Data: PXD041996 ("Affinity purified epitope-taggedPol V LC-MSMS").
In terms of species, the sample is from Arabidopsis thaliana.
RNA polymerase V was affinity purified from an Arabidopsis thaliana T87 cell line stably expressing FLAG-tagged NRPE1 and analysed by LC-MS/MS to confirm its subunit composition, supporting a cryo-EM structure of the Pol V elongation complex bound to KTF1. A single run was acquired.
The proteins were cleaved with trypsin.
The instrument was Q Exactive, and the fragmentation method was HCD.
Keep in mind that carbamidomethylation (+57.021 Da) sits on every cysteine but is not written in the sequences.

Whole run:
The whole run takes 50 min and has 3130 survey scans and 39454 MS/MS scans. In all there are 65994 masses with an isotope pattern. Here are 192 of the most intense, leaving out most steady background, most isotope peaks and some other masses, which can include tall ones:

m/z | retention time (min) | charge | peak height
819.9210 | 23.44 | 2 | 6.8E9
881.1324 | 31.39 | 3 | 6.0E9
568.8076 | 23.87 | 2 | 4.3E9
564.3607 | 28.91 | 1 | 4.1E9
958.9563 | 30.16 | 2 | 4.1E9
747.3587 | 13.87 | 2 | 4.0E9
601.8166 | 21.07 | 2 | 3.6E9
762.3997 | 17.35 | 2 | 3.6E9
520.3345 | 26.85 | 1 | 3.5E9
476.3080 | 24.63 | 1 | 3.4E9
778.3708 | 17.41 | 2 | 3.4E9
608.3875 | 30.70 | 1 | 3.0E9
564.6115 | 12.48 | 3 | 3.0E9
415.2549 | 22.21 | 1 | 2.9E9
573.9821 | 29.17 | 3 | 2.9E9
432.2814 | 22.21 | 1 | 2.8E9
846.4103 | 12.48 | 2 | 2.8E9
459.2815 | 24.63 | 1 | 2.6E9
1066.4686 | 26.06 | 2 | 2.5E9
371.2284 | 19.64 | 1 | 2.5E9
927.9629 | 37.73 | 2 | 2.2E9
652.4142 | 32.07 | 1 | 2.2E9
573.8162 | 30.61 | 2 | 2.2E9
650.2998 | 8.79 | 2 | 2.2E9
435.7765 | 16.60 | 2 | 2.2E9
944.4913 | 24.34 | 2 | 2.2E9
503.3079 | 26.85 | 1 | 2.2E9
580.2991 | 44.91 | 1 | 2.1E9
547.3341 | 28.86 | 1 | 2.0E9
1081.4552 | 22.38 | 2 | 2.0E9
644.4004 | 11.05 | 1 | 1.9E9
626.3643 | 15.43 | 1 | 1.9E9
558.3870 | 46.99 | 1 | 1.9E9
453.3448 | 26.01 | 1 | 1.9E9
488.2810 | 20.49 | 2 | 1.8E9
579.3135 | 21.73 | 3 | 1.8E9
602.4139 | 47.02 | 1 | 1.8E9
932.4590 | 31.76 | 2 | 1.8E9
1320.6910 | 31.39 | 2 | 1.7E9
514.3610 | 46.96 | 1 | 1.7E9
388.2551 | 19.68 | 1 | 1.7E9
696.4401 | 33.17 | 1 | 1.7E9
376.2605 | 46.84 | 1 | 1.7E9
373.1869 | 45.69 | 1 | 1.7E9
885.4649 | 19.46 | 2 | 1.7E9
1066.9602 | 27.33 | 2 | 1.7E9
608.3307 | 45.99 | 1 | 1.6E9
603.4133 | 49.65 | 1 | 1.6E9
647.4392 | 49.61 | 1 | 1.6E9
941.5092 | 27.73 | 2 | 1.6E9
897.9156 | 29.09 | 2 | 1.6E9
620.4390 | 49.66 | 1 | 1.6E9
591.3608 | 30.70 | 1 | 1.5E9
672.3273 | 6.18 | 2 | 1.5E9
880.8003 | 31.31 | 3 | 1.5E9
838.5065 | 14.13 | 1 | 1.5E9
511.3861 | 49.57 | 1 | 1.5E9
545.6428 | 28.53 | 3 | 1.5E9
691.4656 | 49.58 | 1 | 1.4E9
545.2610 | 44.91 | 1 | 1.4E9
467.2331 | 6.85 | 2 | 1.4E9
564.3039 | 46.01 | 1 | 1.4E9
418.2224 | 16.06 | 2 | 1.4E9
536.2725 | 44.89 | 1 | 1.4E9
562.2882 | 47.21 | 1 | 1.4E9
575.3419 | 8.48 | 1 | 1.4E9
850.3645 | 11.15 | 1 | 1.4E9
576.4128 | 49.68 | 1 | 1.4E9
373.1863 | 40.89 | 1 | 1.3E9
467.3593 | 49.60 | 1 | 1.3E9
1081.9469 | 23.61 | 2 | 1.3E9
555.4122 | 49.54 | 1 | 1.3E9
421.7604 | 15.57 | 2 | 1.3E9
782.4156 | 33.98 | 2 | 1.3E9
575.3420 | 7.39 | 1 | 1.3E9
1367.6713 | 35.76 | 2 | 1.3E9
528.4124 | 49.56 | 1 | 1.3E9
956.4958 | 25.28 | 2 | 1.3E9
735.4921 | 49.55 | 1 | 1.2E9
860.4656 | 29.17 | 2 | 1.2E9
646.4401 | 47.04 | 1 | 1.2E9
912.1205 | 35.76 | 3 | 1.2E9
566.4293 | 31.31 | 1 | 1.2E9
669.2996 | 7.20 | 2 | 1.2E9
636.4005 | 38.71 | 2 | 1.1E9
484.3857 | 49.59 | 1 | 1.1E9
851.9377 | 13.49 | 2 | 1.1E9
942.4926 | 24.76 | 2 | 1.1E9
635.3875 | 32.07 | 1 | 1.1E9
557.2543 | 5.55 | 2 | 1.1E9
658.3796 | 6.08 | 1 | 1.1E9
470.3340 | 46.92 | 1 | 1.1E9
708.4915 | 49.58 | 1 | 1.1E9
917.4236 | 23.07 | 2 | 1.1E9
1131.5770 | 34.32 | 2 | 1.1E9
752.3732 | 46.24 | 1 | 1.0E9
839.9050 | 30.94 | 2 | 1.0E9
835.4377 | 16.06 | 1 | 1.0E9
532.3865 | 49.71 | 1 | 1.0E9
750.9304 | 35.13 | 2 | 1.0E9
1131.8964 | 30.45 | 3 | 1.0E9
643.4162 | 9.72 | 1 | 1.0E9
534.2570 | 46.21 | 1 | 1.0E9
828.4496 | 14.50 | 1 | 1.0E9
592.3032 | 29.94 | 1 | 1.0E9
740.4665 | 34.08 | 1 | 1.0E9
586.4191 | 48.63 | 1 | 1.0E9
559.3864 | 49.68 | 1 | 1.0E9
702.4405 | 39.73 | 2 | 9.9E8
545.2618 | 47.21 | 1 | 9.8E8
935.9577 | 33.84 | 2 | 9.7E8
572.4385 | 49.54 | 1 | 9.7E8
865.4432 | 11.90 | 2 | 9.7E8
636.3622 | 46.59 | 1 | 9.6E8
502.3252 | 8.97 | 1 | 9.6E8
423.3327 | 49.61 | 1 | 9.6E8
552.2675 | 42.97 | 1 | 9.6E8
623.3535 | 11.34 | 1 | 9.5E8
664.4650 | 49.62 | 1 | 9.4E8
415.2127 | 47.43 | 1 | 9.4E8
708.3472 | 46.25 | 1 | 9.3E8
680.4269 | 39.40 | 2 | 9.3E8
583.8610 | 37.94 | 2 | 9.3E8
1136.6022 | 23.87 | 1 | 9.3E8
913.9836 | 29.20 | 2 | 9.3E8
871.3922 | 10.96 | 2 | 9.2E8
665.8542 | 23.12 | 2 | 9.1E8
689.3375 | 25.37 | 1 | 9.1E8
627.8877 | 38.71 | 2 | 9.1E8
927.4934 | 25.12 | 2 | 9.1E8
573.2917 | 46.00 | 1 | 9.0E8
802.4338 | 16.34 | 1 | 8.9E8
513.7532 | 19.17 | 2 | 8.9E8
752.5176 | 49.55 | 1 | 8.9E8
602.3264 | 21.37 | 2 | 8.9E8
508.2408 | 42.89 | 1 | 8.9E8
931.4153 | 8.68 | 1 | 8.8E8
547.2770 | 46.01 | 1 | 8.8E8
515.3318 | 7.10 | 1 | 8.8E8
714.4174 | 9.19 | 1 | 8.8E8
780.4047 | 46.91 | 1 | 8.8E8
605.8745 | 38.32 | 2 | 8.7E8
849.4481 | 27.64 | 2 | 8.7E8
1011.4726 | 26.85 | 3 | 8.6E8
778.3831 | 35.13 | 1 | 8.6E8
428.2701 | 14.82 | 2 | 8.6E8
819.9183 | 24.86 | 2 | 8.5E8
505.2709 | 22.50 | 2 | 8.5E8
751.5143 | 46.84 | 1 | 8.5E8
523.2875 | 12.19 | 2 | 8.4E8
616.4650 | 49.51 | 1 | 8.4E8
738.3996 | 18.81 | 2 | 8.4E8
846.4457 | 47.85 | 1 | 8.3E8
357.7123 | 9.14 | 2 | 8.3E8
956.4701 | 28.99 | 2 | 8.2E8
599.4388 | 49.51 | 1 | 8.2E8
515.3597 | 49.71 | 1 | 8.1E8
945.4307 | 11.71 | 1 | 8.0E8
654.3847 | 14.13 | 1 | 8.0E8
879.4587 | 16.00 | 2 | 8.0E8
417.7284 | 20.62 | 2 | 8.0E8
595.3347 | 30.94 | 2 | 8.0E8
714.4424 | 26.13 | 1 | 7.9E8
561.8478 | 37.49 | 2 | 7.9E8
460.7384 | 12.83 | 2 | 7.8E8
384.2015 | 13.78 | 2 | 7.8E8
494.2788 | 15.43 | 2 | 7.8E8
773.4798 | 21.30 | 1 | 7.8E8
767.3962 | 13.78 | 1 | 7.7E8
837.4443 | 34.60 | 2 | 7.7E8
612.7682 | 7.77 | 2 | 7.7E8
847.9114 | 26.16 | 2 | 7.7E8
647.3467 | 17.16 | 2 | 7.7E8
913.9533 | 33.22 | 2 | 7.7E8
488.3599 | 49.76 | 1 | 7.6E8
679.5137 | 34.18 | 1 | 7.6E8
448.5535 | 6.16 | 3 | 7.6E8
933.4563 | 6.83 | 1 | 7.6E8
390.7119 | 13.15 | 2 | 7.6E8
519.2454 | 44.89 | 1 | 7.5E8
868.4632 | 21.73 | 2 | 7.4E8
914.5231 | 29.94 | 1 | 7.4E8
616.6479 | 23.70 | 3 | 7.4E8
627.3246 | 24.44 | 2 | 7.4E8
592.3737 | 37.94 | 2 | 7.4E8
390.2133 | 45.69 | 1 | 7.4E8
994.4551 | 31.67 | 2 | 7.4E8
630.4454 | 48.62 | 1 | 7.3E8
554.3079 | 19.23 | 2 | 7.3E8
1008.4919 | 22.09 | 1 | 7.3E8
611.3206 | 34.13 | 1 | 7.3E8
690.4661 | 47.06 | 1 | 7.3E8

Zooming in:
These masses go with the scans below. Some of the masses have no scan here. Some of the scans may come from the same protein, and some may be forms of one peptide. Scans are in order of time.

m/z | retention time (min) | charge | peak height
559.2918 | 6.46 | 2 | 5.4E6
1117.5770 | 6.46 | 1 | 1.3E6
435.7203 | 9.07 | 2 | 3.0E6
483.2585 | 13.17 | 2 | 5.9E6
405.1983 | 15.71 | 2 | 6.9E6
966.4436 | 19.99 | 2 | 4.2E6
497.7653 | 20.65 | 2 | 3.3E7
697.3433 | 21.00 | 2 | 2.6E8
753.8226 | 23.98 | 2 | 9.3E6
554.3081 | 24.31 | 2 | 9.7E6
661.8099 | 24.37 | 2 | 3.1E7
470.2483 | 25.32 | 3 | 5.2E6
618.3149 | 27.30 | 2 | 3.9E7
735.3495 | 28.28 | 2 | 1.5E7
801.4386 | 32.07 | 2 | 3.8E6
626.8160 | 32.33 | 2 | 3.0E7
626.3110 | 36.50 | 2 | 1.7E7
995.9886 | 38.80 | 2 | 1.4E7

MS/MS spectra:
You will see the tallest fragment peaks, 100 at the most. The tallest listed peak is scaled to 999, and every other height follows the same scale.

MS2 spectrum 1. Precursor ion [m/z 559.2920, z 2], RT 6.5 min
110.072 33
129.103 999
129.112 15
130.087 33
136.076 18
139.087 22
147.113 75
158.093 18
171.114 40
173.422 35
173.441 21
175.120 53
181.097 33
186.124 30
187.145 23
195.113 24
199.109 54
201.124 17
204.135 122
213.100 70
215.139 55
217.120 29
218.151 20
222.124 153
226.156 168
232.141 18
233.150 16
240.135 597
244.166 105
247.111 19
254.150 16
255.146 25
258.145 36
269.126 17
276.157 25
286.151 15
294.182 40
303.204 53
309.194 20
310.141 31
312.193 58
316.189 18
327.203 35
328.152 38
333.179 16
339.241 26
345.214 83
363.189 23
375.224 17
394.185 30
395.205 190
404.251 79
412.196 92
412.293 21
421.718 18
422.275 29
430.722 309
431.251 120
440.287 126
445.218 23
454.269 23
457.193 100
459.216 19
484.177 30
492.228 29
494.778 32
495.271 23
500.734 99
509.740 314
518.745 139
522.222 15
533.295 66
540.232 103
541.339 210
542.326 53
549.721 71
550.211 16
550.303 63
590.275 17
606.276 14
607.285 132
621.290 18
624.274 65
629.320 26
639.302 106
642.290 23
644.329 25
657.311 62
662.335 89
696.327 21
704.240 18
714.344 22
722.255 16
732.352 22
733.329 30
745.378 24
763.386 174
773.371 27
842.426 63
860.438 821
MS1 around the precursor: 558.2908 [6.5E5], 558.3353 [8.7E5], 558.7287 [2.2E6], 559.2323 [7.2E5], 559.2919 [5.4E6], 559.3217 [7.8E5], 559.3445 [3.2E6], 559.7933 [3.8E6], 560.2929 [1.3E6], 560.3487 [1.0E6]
Identified fragments: 147.11 y1, 204.14 y2, 303.20 y3, 404.25 y4, 533.30 y5, 662.34 y6, 763.39 y7, 860.44 y8, 430.72 y8^2, 258.15 b2, 129.10 y1-18, 130.09 y1-17, 186.12 y2-18, 644.33 y6-18, 745.38 y7-18, 842.43 y8-18, 421.72 y8-18^2, 240.14 b2-18, 696.33 b6-18, 327.20 a3, 310.14 int. PTE-18, 328.15 int. PTE, 457.19 int. PTEE, 657.31 int. PTEETV
First choice: EKPTEETVGK (prob. 0.99)

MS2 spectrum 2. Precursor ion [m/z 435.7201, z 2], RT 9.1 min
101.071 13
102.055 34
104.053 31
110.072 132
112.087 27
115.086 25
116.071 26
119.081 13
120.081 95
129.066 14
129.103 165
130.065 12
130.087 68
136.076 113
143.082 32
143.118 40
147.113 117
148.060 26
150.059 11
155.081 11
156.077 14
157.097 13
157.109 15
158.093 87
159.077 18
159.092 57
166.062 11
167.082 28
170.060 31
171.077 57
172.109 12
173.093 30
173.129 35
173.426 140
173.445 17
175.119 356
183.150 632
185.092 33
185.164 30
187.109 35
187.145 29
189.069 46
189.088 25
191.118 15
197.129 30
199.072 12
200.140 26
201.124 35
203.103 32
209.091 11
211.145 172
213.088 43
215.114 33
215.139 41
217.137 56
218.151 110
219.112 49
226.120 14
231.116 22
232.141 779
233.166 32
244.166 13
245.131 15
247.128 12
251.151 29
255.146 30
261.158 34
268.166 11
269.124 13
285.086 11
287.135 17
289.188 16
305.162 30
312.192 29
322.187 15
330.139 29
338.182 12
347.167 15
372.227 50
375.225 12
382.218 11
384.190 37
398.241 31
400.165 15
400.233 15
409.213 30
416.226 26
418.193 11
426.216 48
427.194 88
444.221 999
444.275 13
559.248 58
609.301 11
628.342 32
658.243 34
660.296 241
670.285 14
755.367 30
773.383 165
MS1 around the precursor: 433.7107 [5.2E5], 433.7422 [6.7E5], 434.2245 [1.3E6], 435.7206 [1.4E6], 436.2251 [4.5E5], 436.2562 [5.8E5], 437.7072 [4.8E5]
Identified fragments: 175.12 y1, 232.14 y2, 347.17 y3, 444.22 y4, 559.25 y5, 660.30 y6, 773.38 y7, 211.15 b2, 312.19 b3, 157.11 y1-18, 158.09 y1-17, 215.11 y2-17, 330.14 y3-17, 427.19 y4-17, 755.37 y7-18, 409.21 b4-18, 183.15 a2, 185.09 int. DP-28, 187.15 int. LT-28, 197.13 int. LT-18, 213.09 int. DP, 215.14 int. LT, 112.09 imm. R-17
First choice: PLTDPDGR (prob. 0.99)

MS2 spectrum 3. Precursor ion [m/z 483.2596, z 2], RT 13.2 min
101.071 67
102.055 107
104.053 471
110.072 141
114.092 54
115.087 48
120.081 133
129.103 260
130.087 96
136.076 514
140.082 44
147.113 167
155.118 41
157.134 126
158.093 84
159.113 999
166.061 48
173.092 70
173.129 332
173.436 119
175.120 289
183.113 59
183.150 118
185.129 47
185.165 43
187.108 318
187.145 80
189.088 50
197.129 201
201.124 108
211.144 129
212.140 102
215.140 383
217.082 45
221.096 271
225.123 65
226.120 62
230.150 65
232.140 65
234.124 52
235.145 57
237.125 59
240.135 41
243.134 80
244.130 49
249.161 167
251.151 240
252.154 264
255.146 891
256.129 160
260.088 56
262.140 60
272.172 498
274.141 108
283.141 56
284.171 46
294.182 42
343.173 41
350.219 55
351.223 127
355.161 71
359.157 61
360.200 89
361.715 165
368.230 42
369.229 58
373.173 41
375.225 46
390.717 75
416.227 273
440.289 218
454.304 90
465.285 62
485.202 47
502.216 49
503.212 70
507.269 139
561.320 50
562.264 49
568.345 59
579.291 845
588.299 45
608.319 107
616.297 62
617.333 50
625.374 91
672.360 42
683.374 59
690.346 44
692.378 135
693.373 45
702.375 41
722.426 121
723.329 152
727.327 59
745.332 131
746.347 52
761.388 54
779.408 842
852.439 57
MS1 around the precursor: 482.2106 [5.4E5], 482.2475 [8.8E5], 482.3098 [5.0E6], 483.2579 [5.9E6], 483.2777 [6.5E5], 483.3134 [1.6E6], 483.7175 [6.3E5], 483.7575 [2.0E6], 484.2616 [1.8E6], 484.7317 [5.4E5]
Identified fragments: 175.12 y1, 272.17 y2, 416.23 y4, 579.29 y5, 692.38 y6, 779.41 y7, 187.11 b2, 274.14 b3, 158.09 y1-17, 255.15 y2-17, 562.26 y5-17, 256.13 b3-18, 159.11 a2, 173.13 int. SI-28, 183.11 int. SI-18, 201.12 int. SI, 136.08 imm. Y
First choice: SVSIYGSPR (prob. 0.99)

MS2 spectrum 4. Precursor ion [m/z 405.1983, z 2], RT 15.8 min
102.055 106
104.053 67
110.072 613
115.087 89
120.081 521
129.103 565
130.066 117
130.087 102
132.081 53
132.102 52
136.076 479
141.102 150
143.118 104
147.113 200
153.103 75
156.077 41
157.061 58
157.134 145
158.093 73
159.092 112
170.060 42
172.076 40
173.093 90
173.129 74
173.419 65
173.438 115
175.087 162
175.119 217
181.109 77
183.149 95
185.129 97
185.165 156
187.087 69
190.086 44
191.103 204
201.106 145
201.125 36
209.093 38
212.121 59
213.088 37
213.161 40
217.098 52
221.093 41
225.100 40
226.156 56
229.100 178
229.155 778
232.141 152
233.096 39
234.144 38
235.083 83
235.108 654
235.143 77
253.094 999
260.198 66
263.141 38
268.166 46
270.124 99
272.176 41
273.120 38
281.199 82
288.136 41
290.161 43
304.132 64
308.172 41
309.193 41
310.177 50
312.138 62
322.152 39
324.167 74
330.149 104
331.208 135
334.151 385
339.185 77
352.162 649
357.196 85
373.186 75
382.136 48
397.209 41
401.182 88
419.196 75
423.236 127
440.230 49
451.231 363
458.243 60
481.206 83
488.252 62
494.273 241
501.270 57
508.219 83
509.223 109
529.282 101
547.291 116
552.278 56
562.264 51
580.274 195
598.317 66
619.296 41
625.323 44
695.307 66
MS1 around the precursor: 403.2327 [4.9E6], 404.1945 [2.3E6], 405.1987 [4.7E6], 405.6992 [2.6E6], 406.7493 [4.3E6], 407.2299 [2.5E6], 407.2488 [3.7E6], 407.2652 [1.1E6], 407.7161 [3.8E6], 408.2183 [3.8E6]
Identified fragments: 191.10 y2, 419.20 y4, 547.29 y5, 488.25 b4, 619.30 b5, 173.09 y2-18, 304.13 y3-18, 401.18 y4-18, 529.28 y5-18, 373.19 b3-18, 352.16 b6-17^2, 235.11 a2, 312.14 int. PMT-18, 330.15 int. PMT, 357.20 int. KPM, 458.24 int. KPMT, 104.05 imm. M, 120.08 imm. F
First choice: DFKPMTA (prob. 0.50)

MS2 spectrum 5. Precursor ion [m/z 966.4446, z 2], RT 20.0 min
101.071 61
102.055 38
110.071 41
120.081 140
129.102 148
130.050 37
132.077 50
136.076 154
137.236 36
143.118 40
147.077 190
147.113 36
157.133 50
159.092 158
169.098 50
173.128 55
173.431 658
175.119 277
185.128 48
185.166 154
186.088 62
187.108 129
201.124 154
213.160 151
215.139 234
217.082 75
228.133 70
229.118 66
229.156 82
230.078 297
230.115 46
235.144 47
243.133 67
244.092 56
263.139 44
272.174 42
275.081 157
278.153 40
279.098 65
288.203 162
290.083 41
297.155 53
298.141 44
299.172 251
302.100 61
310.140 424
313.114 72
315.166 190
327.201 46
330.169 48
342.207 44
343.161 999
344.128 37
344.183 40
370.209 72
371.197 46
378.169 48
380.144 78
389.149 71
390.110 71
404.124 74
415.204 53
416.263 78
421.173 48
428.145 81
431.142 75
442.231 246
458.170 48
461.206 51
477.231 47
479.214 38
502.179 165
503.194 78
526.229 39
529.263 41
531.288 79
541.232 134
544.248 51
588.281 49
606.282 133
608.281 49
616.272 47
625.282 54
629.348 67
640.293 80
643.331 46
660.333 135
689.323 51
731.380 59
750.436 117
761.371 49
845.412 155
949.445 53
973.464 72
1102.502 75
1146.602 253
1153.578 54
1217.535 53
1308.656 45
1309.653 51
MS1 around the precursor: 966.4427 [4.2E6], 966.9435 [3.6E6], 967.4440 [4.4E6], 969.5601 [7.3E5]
Identified fragments: 175.12 y1, 288.20 y2, 416.26 y3, 531.29 y4, 660.33 y5, 731.38 y6, 845.41 y7, 973.46 y8, 1102.50 y9, 1217.54 y10, 213.16 b2, 327.20 b3, 616.27 b5, 185.17 a2, 588.28 a5, 101.07 imm. Q, 102.06 imm. E
First choice: VLNCEVDEQNAEDQLR (prob. 0.90)

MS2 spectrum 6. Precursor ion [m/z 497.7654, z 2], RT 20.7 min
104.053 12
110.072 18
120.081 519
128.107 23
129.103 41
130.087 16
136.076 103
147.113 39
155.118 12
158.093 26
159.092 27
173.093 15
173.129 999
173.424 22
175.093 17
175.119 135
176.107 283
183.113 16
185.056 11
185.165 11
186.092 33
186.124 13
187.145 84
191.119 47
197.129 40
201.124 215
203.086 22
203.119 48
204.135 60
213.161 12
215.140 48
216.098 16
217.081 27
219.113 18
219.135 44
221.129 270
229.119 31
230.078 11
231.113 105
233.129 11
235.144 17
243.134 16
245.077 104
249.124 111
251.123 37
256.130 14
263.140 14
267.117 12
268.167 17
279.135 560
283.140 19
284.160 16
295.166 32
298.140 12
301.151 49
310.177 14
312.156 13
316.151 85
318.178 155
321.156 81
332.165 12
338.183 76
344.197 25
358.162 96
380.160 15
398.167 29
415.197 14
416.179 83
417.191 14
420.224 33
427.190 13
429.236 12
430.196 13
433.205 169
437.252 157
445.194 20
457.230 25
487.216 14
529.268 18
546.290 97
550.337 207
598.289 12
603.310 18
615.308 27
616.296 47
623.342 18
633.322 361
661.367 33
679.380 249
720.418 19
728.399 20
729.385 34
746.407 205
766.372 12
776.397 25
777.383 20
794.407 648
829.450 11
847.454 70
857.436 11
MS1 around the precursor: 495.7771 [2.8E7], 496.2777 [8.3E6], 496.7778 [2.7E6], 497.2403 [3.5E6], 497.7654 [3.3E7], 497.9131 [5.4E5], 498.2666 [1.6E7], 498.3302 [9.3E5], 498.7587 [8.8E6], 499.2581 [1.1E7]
Identified fragments: 175.12 y1, 338.18 y2, 437.25 y3, 550.34 y4, 679.38 y5, 794.41 y6, 201.12 b2, 316.15 b3, 445.19 b4, 158.09 y1-17, 321.16 y2-17, 420.22 y3-17, 661.37 y5-18, 776.40 y6-18, 777.38 y6-17, 183.11 b2-18, 298.14 b3-18, 173.13 a2, 185.17 int. IV-28, 213.16 int. IV, 215.14 int. EI-28, 217.08 int. DE-28, 229.12 int. LD, 235.14 int. VY-28, 243.13 int. EI, 245.08 int. DE, 263.14 int. VY, 358.16 int. LDE, 457.23 int. DEIV, 136.08 imm. Y
First choice: SLDEIVYR (prob. 0.99)

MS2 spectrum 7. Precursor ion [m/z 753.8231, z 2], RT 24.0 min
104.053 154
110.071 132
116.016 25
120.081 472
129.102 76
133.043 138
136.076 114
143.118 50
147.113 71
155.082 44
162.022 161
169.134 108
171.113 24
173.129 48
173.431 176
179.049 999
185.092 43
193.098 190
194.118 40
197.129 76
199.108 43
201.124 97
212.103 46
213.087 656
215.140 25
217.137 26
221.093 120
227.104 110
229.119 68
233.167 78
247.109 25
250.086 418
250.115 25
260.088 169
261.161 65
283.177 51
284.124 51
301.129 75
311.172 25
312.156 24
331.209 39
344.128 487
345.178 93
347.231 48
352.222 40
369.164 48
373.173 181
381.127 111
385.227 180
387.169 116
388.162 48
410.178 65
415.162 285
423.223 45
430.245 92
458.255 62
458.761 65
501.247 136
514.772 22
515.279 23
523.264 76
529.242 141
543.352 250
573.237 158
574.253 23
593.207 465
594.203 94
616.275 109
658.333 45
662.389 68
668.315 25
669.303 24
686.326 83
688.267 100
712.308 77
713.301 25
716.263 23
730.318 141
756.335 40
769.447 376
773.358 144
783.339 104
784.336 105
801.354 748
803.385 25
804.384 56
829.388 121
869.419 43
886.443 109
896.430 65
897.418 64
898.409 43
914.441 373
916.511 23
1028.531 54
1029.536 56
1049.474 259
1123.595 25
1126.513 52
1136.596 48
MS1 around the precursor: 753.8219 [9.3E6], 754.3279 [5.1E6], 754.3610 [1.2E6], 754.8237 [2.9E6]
Identified fragments: 179.05 y1, 250.09 y2, 381.13 y3, 593.21 y5, 229.12 b2, 529.24 b4, 616.28 b5, 730.32 b6, 801.35 b7, 914.44 b8, 1126.51 b10, 712.31 b6-18, 783.34 b7-18, 784.34 b7-17, 896.43 b8-18, 897.42 b8-17, 201.12 a2, 501.25 a4, 773.36 a7, 886.44 a8, 344.13 int. PDM, 388.16 int. YHS, 410.18 int. HSNA, 415.16 int. PDMA, 104.05 imm. M, 110.07 imm. H, 133.04 imm. C(cam), 136.08 imm. Y
First choice: IDYHSNAIPDMAC (prob. 0.99)

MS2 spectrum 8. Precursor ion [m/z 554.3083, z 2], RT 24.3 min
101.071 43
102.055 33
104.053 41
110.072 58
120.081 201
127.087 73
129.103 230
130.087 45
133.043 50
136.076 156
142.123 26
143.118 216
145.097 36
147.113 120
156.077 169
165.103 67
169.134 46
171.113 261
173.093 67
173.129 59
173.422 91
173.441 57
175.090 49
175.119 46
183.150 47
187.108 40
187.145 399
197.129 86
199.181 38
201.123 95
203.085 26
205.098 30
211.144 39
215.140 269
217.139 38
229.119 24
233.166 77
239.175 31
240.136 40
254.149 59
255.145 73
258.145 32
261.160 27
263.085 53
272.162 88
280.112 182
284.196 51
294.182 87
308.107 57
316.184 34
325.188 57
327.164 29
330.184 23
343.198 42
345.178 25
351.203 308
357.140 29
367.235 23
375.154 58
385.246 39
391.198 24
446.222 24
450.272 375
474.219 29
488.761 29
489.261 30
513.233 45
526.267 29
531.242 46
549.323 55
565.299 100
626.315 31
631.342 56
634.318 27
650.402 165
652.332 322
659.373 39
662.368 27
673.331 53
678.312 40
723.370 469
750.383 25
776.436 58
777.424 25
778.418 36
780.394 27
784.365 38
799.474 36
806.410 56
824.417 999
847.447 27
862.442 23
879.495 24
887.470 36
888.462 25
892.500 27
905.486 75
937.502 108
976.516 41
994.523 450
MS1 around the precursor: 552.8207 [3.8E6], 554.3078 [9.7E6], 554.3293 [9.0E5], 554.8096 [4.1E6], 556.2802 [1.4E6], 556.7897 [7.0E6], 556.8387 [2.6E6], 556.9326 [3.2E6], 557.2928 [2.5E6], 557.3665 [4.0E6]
Identified fragments: 147.11 y1, 294.18 y2, 351.20 y3, 450.27 y4, 565.30 y5, 652.33 y6, 723.37 y7, 824.42 y8, 937.50 y9, 994.52 y10, 171.11 b2, 284.20 b3, 385.25 b4, 129.10 y1-18, 130.09 y1-17, 634.32 y6-18, 806.41 y8-18, 976.52 y10-18, 488.76 y10-18^2, 367.24 b4-18, 143.12 a2, 145.10 int. TA-28, 173.09 int. TA, 187.15 int. IT-28, 197.13 int. IT-18, 205.10 int. GF, 215.14 int. IT, 254.15 int. GIT-18, 272.16 int. GIT, 343.20 int. GITA, 375.15 int. TASD, 120.08 imm. F, 489.26 y10-18^2 isotope
First choice: IGITASDVGFK (prob. 0.99)

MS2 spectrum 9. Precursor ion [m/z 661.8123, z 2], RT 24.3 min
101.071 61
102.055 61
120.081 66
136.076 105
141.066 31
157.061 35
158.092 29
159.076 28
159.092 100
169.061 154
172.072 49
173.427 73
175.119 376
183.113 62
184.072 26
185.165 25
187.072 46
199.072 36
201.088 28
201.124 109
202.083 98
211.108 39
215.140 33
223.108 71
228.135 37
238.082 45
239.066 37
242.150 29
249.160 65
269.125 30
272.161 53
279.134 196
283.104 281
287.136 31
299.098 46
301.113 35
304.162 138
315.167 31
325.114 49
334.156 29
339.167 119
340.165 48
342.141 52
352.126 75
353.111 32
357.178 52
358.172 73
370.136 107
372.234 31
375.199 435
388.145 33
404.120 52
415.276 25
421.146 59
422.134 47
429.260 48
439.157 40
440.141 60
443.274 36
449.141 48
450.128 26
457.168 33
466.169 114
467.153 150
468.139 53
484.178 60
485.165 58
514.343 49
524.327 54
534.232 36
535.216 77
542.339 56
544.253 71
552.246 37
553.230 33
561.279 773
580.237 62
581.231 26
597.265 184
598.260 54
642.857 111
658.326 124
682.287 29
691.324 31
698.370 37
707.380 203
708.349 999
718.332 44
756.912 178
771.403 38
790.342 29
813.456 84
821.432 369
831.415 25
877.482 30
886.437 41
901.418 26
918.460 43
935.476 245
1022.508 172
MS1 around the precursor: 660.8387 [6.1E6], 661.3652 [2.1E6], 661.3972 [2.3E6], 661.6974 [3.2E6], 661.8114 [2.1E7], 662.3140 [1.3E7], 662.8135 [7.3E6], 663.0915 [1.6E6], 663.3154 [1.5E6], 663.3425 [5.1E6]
Identified fragments: 175.12 y1, 304.16 y2, 375.20 y3, 561.28 y4, 708.35 y5, 821.43 y6, 935.48 y7, 1022.51 y8, 187.07 b2, 301.11 b3, 388.15 b4, 158.09 y1-17, 287.14 y2-17, 358.17 y3-17, 544.25 y4-17, 691.32 y5-17, 169.06 b2-18, 283.10 b3-18, 370.14 b4-18, 484.18 b5-18, 485.17 b5-17, 597.27 b6-18, 102.06 a1, 159.08 a2, 172.07 int. GN, 184.07 int. NS-18, 201.09 int. AE, 202.08 int. NS, 228.14 int. NL, 315.17 int. SNL, 334.16 int. FW, 534.23 int. FWAE, 120.08 imm. F, 159.09 imm. W
First choice: EGNSNLFWAER (prob. 0.99)

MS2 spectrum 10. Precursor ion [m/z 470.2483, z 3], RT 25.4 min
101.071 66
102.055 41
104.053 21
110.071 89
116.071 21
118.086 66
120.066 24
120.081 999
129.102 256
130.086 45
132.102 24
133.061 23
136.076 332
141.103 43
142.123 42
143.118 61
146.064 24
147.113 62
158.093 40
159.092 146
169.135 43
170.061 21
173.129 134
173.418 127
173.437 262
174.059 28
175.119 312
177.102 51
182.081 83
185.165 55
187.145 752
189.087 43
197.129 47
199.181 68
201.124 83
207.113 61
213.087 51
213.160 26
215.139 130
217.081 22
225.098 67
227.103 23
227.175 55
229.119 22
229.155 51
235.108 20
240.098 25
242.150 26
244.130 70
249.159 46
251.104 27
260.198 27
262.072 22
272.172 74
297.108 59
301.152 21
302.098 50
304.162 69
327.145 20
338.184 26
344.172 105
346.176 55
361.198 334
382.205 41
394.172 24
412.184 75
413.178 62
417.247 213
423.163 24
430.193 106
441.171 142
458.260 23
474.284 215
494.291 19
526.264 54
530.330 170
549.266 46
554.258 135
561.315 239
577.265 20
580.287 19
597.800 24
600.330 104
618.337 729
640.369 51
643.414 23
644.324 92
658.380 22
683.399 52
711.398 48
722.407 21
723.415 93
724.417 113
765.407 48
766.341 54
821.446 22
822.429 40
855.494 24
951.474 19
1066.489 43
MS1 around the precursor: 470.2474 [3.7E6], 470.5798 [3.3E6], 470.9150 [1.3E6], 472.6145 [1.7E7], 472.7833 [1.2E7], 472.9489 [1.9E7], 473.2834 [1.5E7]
Identified fragments: 175.12 y1, 361.20 y2, 474.28 y3, 561.32 y4, 618.34 y5, 765.41 y6, 822.43 y7, 951.47 y8, 1066.49 y9, 597.80 y10^2, 215.14 b2, 458.26 b4, 644.32 b6, 158.09 y1-17, 344.17 y2-17, 600.33 y5-18, 197.13 b2-18, 187.15 a2, 173.13 int. SL-28, 201.12 int. SL, 244.13 int. KD, 302.10 int. DEG, 430.19 int. KDEG, 102.06 imm. E, 120.08 imm. F, 159.09 imm. W
First choice: TIKDEGFGSLWR (prob. 0.99)

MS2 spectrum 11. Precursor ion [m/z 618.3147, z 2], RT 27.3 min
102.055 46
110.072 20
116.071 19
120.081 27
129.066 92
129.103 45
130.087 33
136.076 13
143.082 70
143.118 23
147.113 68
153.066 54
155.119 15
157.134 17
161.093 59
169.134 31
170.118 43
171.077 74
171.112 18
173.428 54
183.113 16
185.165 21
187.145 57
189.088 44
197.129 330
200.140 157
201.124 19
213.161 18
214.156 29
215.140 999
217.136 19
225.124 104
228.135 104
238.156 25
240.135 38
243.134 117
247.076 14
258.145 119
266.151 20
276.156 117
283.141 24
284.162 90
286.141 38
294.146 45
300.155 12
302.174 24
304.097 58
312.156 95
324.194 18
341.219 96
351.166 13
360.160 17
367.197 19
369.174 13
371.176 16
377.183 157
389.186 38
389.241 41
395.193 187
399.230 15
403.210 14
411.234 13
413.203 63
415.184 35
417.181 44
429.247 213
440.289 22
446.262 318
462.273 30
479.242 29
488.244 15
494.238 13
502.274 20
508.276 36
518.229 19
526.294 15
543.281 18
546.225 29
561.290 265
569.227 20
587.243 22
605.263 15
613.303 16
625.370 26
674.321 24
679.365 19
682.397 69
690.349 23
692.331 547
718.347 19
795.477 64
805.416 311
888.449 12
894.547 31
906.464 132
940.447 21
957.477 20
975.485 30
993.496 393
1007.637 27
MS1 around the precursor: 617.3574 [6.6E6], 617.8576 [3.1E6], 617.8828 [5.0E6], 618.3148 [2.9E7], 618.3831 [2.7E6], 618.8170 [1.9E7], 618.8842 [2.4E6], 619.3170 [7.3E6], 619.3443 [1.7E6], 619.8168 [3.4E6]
Identified fragments: 147.11 y1, 276.16 y2, 389.24 y3, 446.26 y4, 561.29 y5, 692.33 y6, 805.42 y7, 403.21 y7^2, 906.46 y8, 993.50 y9, 243.13 b2, 129.10 y1-18, 130.09 y1-17, 258.15 y2-18, 543.28 y5-18, 674.32 y6-18, 888.45 y8-18, 975.49 y9-18, 488.24 y9-18^2, 225.12 b2-18, 312.16 b3-18, 413.20 b4-18, 526.29 b5-18, 102.06 a1, 215.14 a2, 302.17 a3, 143.12 int. GL-28, 161.09 int. ST-28, 171.08 int. ST-18, 171.11 int. GL, 183.11 int. IS-18, 189.09 int. ST, 201.12 int. IS, 247.08 int. MD, 286.14 int. DGL, 300.16 int. GLE, 304.10 int. MDG, 360.16 int. LMD, 415.18 int. DGLE, 417.18 int. LMDG
First choice: EISTLMDGLEK (prob. 0.99)

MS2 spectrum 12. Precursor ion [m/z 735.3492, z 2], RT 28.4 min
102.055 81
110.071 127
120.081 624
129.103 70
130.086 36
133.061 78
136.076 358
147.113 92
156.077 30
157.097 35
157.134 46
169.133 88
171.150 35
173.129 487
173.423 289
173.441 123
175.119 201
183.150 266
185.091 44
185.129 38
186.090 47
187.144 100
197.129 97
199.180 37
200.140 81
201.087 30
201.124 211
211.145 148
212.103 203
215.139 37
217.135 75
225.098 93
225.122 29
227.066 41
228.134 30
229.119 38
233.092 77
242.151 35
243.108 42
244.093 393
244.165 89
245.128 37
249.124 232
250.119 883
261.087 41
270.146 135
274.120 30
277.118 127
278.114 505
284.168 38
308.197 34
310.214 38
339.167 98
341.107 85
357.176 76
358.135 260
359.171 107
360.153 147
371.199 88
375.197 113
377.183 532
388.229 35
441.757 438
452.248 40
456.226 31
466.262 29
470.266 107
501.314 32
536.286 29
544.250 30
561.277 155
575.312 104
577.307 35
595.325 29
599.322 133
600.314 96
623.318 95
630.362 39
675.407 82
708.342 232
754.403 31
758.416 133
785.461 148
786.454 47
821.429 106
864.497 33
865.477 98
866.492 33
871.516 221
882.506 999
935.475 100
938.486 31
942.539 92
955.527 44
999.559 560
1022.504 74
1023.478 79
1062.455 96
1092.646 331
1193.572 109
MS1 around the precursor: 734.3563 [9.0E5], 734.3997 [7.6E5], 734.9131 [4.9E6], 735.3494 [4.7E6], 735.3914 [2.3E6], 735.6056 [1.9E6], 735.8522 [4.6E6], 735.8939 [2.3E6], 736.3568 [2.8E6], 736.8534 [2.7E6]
Against scan 9, the neutral mass is about 147.07 Da heavier. The peaks in common include scan 9's y1, y3, y4, y5, y6, y7 and y8.
Identified fragments: 175.12 y1, 375.20 y3, 561.28 y4, 708.34 y5, 821.43 y6, 935.48 y7, 1022.50 y8, 1193.57 y10, 277.12 b2, 544.25 y4-17, 249.12 a2, 102.06 imm. E, 120.08 imm. F
First choice: FEGNSNLFWAER (prob. 0.90)

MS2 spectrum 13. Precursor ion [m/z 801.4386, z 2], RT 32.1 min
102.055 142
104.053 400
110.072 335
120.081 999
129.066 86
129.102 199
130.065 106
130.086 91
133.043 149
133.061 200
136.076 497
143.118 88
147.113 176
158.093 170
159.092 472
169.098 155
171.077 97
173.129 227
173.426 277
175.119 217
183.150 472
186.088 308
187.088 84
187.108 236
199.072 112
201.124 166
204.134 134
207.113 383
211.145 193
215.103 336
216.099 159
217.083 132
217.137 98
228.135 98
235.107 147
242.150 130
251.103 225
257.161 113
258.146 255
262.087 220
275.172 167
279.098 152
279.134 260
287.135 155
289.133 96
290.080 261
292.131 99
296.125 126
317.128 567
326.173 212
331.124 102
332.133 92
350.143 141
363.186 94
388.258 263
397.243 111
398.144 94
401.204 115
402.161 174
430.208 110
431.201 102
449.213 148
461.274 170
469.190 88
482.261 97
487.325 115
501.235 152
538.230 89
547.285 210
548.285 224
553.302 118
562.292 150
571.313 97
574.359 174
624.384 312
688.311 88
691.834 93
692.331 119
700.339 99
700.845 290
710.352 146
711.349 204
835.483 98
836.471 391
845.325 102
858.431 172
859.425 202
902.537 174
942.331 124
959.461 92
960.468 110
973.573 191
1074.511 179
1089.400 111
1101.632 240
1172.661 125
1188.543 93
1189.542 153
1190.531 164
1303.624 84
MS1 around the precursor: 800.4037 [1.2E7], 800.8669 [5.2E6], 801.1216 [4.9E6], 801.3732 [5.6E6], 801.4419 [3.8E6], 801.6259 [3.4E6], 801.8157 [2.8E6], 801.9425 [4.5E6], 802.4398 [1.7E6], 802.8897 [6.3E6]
Identified fragments: 147.11 y1, 204.13 y2, 461.27 y5, 574.36 y6, 902.54 y10, 973.57 y11, 1101.63 y13, 1172.66 y14, 186.09 b2, 317.13 b3, 430.21 b4, 700.34 b8, 858.43 b10, 129.10 y1-18, 130.09 y1-17, 187.11 y2-17, 158.09 a2, 289.13 a3, 104.05 imm. M
First choice: NAMLAGAATGAVLSAVGK (prob. 0.95)

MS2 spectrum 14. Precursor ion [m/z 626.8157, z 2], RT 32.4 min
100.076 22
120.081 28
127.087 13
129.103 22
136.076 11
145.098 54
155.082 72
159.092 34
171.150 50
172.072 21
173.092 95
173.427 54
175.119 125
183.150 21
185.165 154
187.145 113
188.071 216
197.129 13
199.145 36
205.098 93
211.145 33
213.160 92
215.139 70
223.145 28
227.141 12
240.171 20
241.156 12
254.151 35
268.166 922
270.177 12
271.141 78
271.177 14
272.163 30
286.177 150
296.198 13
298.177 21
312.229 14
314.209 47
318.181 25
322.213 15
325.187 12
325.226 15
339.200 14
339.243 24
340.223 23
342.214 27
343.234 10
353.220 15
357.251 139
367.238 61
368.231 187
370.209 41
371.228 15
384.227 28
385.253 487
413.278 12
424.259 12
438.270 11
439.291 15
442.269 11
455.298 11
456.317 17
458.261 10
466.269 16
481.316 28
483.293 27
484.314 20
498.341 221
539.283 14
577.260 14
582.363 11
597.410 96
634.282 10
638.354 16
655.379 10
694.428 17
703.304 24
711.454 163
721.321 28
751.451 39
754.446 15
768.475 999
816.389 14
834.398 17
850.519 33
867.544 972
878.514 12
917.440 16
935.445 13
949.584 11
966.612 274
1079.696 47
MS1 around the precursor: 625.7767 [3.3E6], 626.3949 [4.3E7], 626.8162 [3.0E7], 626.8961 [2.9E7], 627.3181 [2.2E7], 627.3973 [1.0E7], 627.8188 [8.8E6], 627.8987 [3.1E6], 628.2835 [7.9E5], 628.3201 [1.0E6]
Against scan 10, the neutral mass is about 156.11 Da lighter. Recurring here: scan 10's b2 and b4. Shifted by that mass: scan 10's y2 to 205.10 (y1 here), y3 to 318.18 (y2 here).
Identified fragments: 205.10 y1, 318.18 y2, 215.14 b2, 343.23 b3, 458.26 b4, 935.45 b9, 197.13 b2-18, 325.23 b3-18, 917.44 b9-18, 187.15 a2, 120.08 imm. F, 159.09 imm. W
First choice: TIKDEGFGSLW (prob. 0.65)

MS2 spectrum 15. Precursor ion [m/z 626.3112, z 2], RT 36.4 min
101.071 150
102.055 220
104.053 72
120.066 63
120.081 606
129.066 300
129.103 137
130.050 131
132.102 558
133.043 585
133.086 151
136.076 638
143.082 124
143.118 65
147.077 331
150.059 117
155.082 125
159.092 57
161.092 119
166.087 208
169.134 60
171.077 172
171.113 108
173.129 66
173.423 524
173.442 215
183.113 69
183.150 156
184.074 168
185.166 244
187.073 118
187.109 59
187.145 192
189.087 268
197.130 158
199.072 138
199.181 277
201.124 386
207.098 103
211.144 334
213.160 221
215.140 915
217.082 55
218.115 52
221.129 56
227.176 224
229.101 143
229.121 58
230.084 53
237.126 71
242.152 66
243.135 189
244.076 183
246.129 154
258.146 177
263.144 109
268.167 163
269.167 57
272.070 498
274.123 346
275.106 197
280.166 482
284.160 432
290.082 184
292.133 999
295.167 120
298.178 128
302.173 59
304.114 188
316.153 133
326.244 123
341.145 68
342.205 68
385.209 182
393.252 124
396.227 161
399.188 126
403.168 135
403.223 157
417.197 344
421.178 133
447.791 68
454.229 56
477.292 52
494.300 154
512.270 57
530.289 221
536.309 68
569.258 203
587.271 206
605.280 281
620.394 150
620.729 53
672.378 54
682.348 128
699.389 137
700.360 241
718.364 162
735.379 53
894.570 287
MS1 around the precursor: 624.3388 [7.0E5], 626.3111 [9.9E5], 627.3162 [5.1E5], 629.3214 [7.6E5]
Identified fragments: 132.10 y1, 292.13 y2, 421.18 y3, 189.09 b2, 302.17 b3, 403.22 b4, 605.28 b6, 718.36 b7, 274.12 y2-18, 403.17 y3-18, 171.08 b2-18, 284.16 b3-18, 385.21 b4-18, 587.27 b6-18, 700.36 b7-18, 161.09 a2, 304.11 int. TSD, 316.15 int. SDI, 342.21 int. DII, 417.20 int. LTSD, 102.06 imm. E, 133.04 imm. C(cam)
First choice: STLTSDIIECL (prob. 0.99)

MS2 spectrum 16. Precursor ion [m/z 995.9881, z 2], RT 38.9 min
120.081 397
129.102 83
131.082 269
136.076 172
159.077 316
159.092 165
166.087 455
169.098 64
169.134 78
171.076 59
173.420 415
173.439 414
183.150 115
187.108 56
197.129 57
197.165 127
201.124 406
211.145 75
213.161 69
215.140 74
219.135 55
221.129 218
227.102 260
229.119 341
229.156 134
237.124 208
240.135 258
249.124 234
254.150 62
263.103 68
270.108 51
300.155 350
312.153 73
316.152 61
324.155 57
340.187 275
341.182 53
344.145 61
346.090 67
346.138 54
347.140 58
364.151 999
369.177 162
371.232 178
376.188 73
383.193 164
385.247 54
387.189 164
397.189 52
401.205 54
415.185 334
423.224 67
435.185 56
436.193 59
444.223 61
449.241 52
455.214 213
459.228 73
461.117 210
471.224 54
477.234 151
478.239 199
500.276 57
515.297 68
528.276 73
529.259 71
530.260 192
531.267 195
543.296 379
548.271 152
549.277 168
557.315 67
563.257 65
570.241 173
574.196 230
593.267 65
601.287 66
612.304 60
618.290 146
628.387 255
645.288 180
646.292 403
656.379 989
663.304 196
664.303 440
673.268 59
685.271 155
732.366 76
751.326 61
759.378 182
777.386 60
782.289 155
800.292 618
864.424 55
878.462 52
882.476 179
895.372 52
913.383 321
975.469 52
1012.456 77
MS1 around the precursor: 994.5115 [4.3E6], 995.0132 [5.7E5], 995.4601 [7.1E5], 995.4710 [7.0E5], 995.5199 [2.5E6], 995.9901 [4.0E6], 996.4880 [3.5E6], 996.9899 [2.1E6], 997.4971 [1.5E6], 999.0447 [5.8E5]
Identified fragments: 166.09 y1, 237.12 y2, 324.16 y3, 423.22 y4, 444.22 b3, 543.30 b4, 656.38 b5, 882.48 b7, 240.14 b2-18, 515.30 a4, 628.39 a5, 120.08 imm. F, 159.09 imm. W
First choice: KEWVLPEIDDDDIVSAF (prob. 0.99)

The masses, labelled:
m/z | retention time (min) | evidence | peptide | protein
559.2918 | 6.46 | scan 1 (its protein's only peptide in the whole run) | EKPTEETVGK | CYP63 (rests on one peptide)
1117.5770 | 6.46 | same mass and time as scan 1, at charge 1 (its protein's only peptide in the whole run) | EKPTEETVGK | CYP63 (rests on one peptide)
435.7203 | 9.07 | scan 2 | PLTDPDGR | BAM2
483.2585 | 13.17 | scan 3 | SVSIYGSPR | At5g19150
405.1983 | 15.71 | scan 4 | DFKPMTA (uncertain) | TS1, if the peptide is right
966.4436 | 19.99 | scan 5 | VLNCEVDEQNAEDQLR | At5g19150
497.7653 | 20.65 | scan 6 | SLDEIVYR | TS1 (or a close relative)
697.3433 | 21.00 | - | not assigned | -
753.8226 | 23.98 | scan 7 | IDYHSNAIPDMAC | TS1
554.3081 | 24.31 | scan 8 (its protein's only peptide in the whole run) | IGITASDVGFK | At3g46100 (rests on one peptide)
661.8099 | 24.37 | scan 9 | EGNSNLFWAER | TS1 (or a close relative)
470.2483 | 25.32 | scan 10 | TIKDEGFGSLWR | AAC1
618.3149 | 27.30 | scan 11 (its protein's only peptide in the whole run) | EISTLMDGLEK | RNS2 (rests on one peptide)
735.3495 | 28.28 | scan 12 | FEGNSNLFWAER | TS1 (or a close relative)
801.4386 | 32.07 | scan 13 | NAMLAGAATGAVLSAVGK | OEP161
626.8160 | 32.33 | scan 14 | TIKDEGFGSLW (uncertain) | AAC1, if the peptide is right
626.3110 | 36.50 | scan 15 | STLTSDIIECL | At5g19150
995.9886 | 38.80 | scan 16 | KEWVLPEIDDDDIVSAF | TS1 (or a close relative)

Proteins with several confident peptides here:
- Scans 3, 5 and 15: 3 peptides of ATP-dependent (S)-NAD(P)H-hydrate dehydratase (At5g19150, Q94AF2). These scans cover residues 233-248, 276-284 and 344-354 of its 365 residues.
- Scans 6, 7, 9, 12 and 16: 5 peptides of Threonine synthase 1, chloroplastic (TS1, Q9S7B5). These scans cover residues 97-104, 151-178 and 483-495 of its 526 residues. 4 of the peptides could also come from a close relative. Scan 4 may belong here too.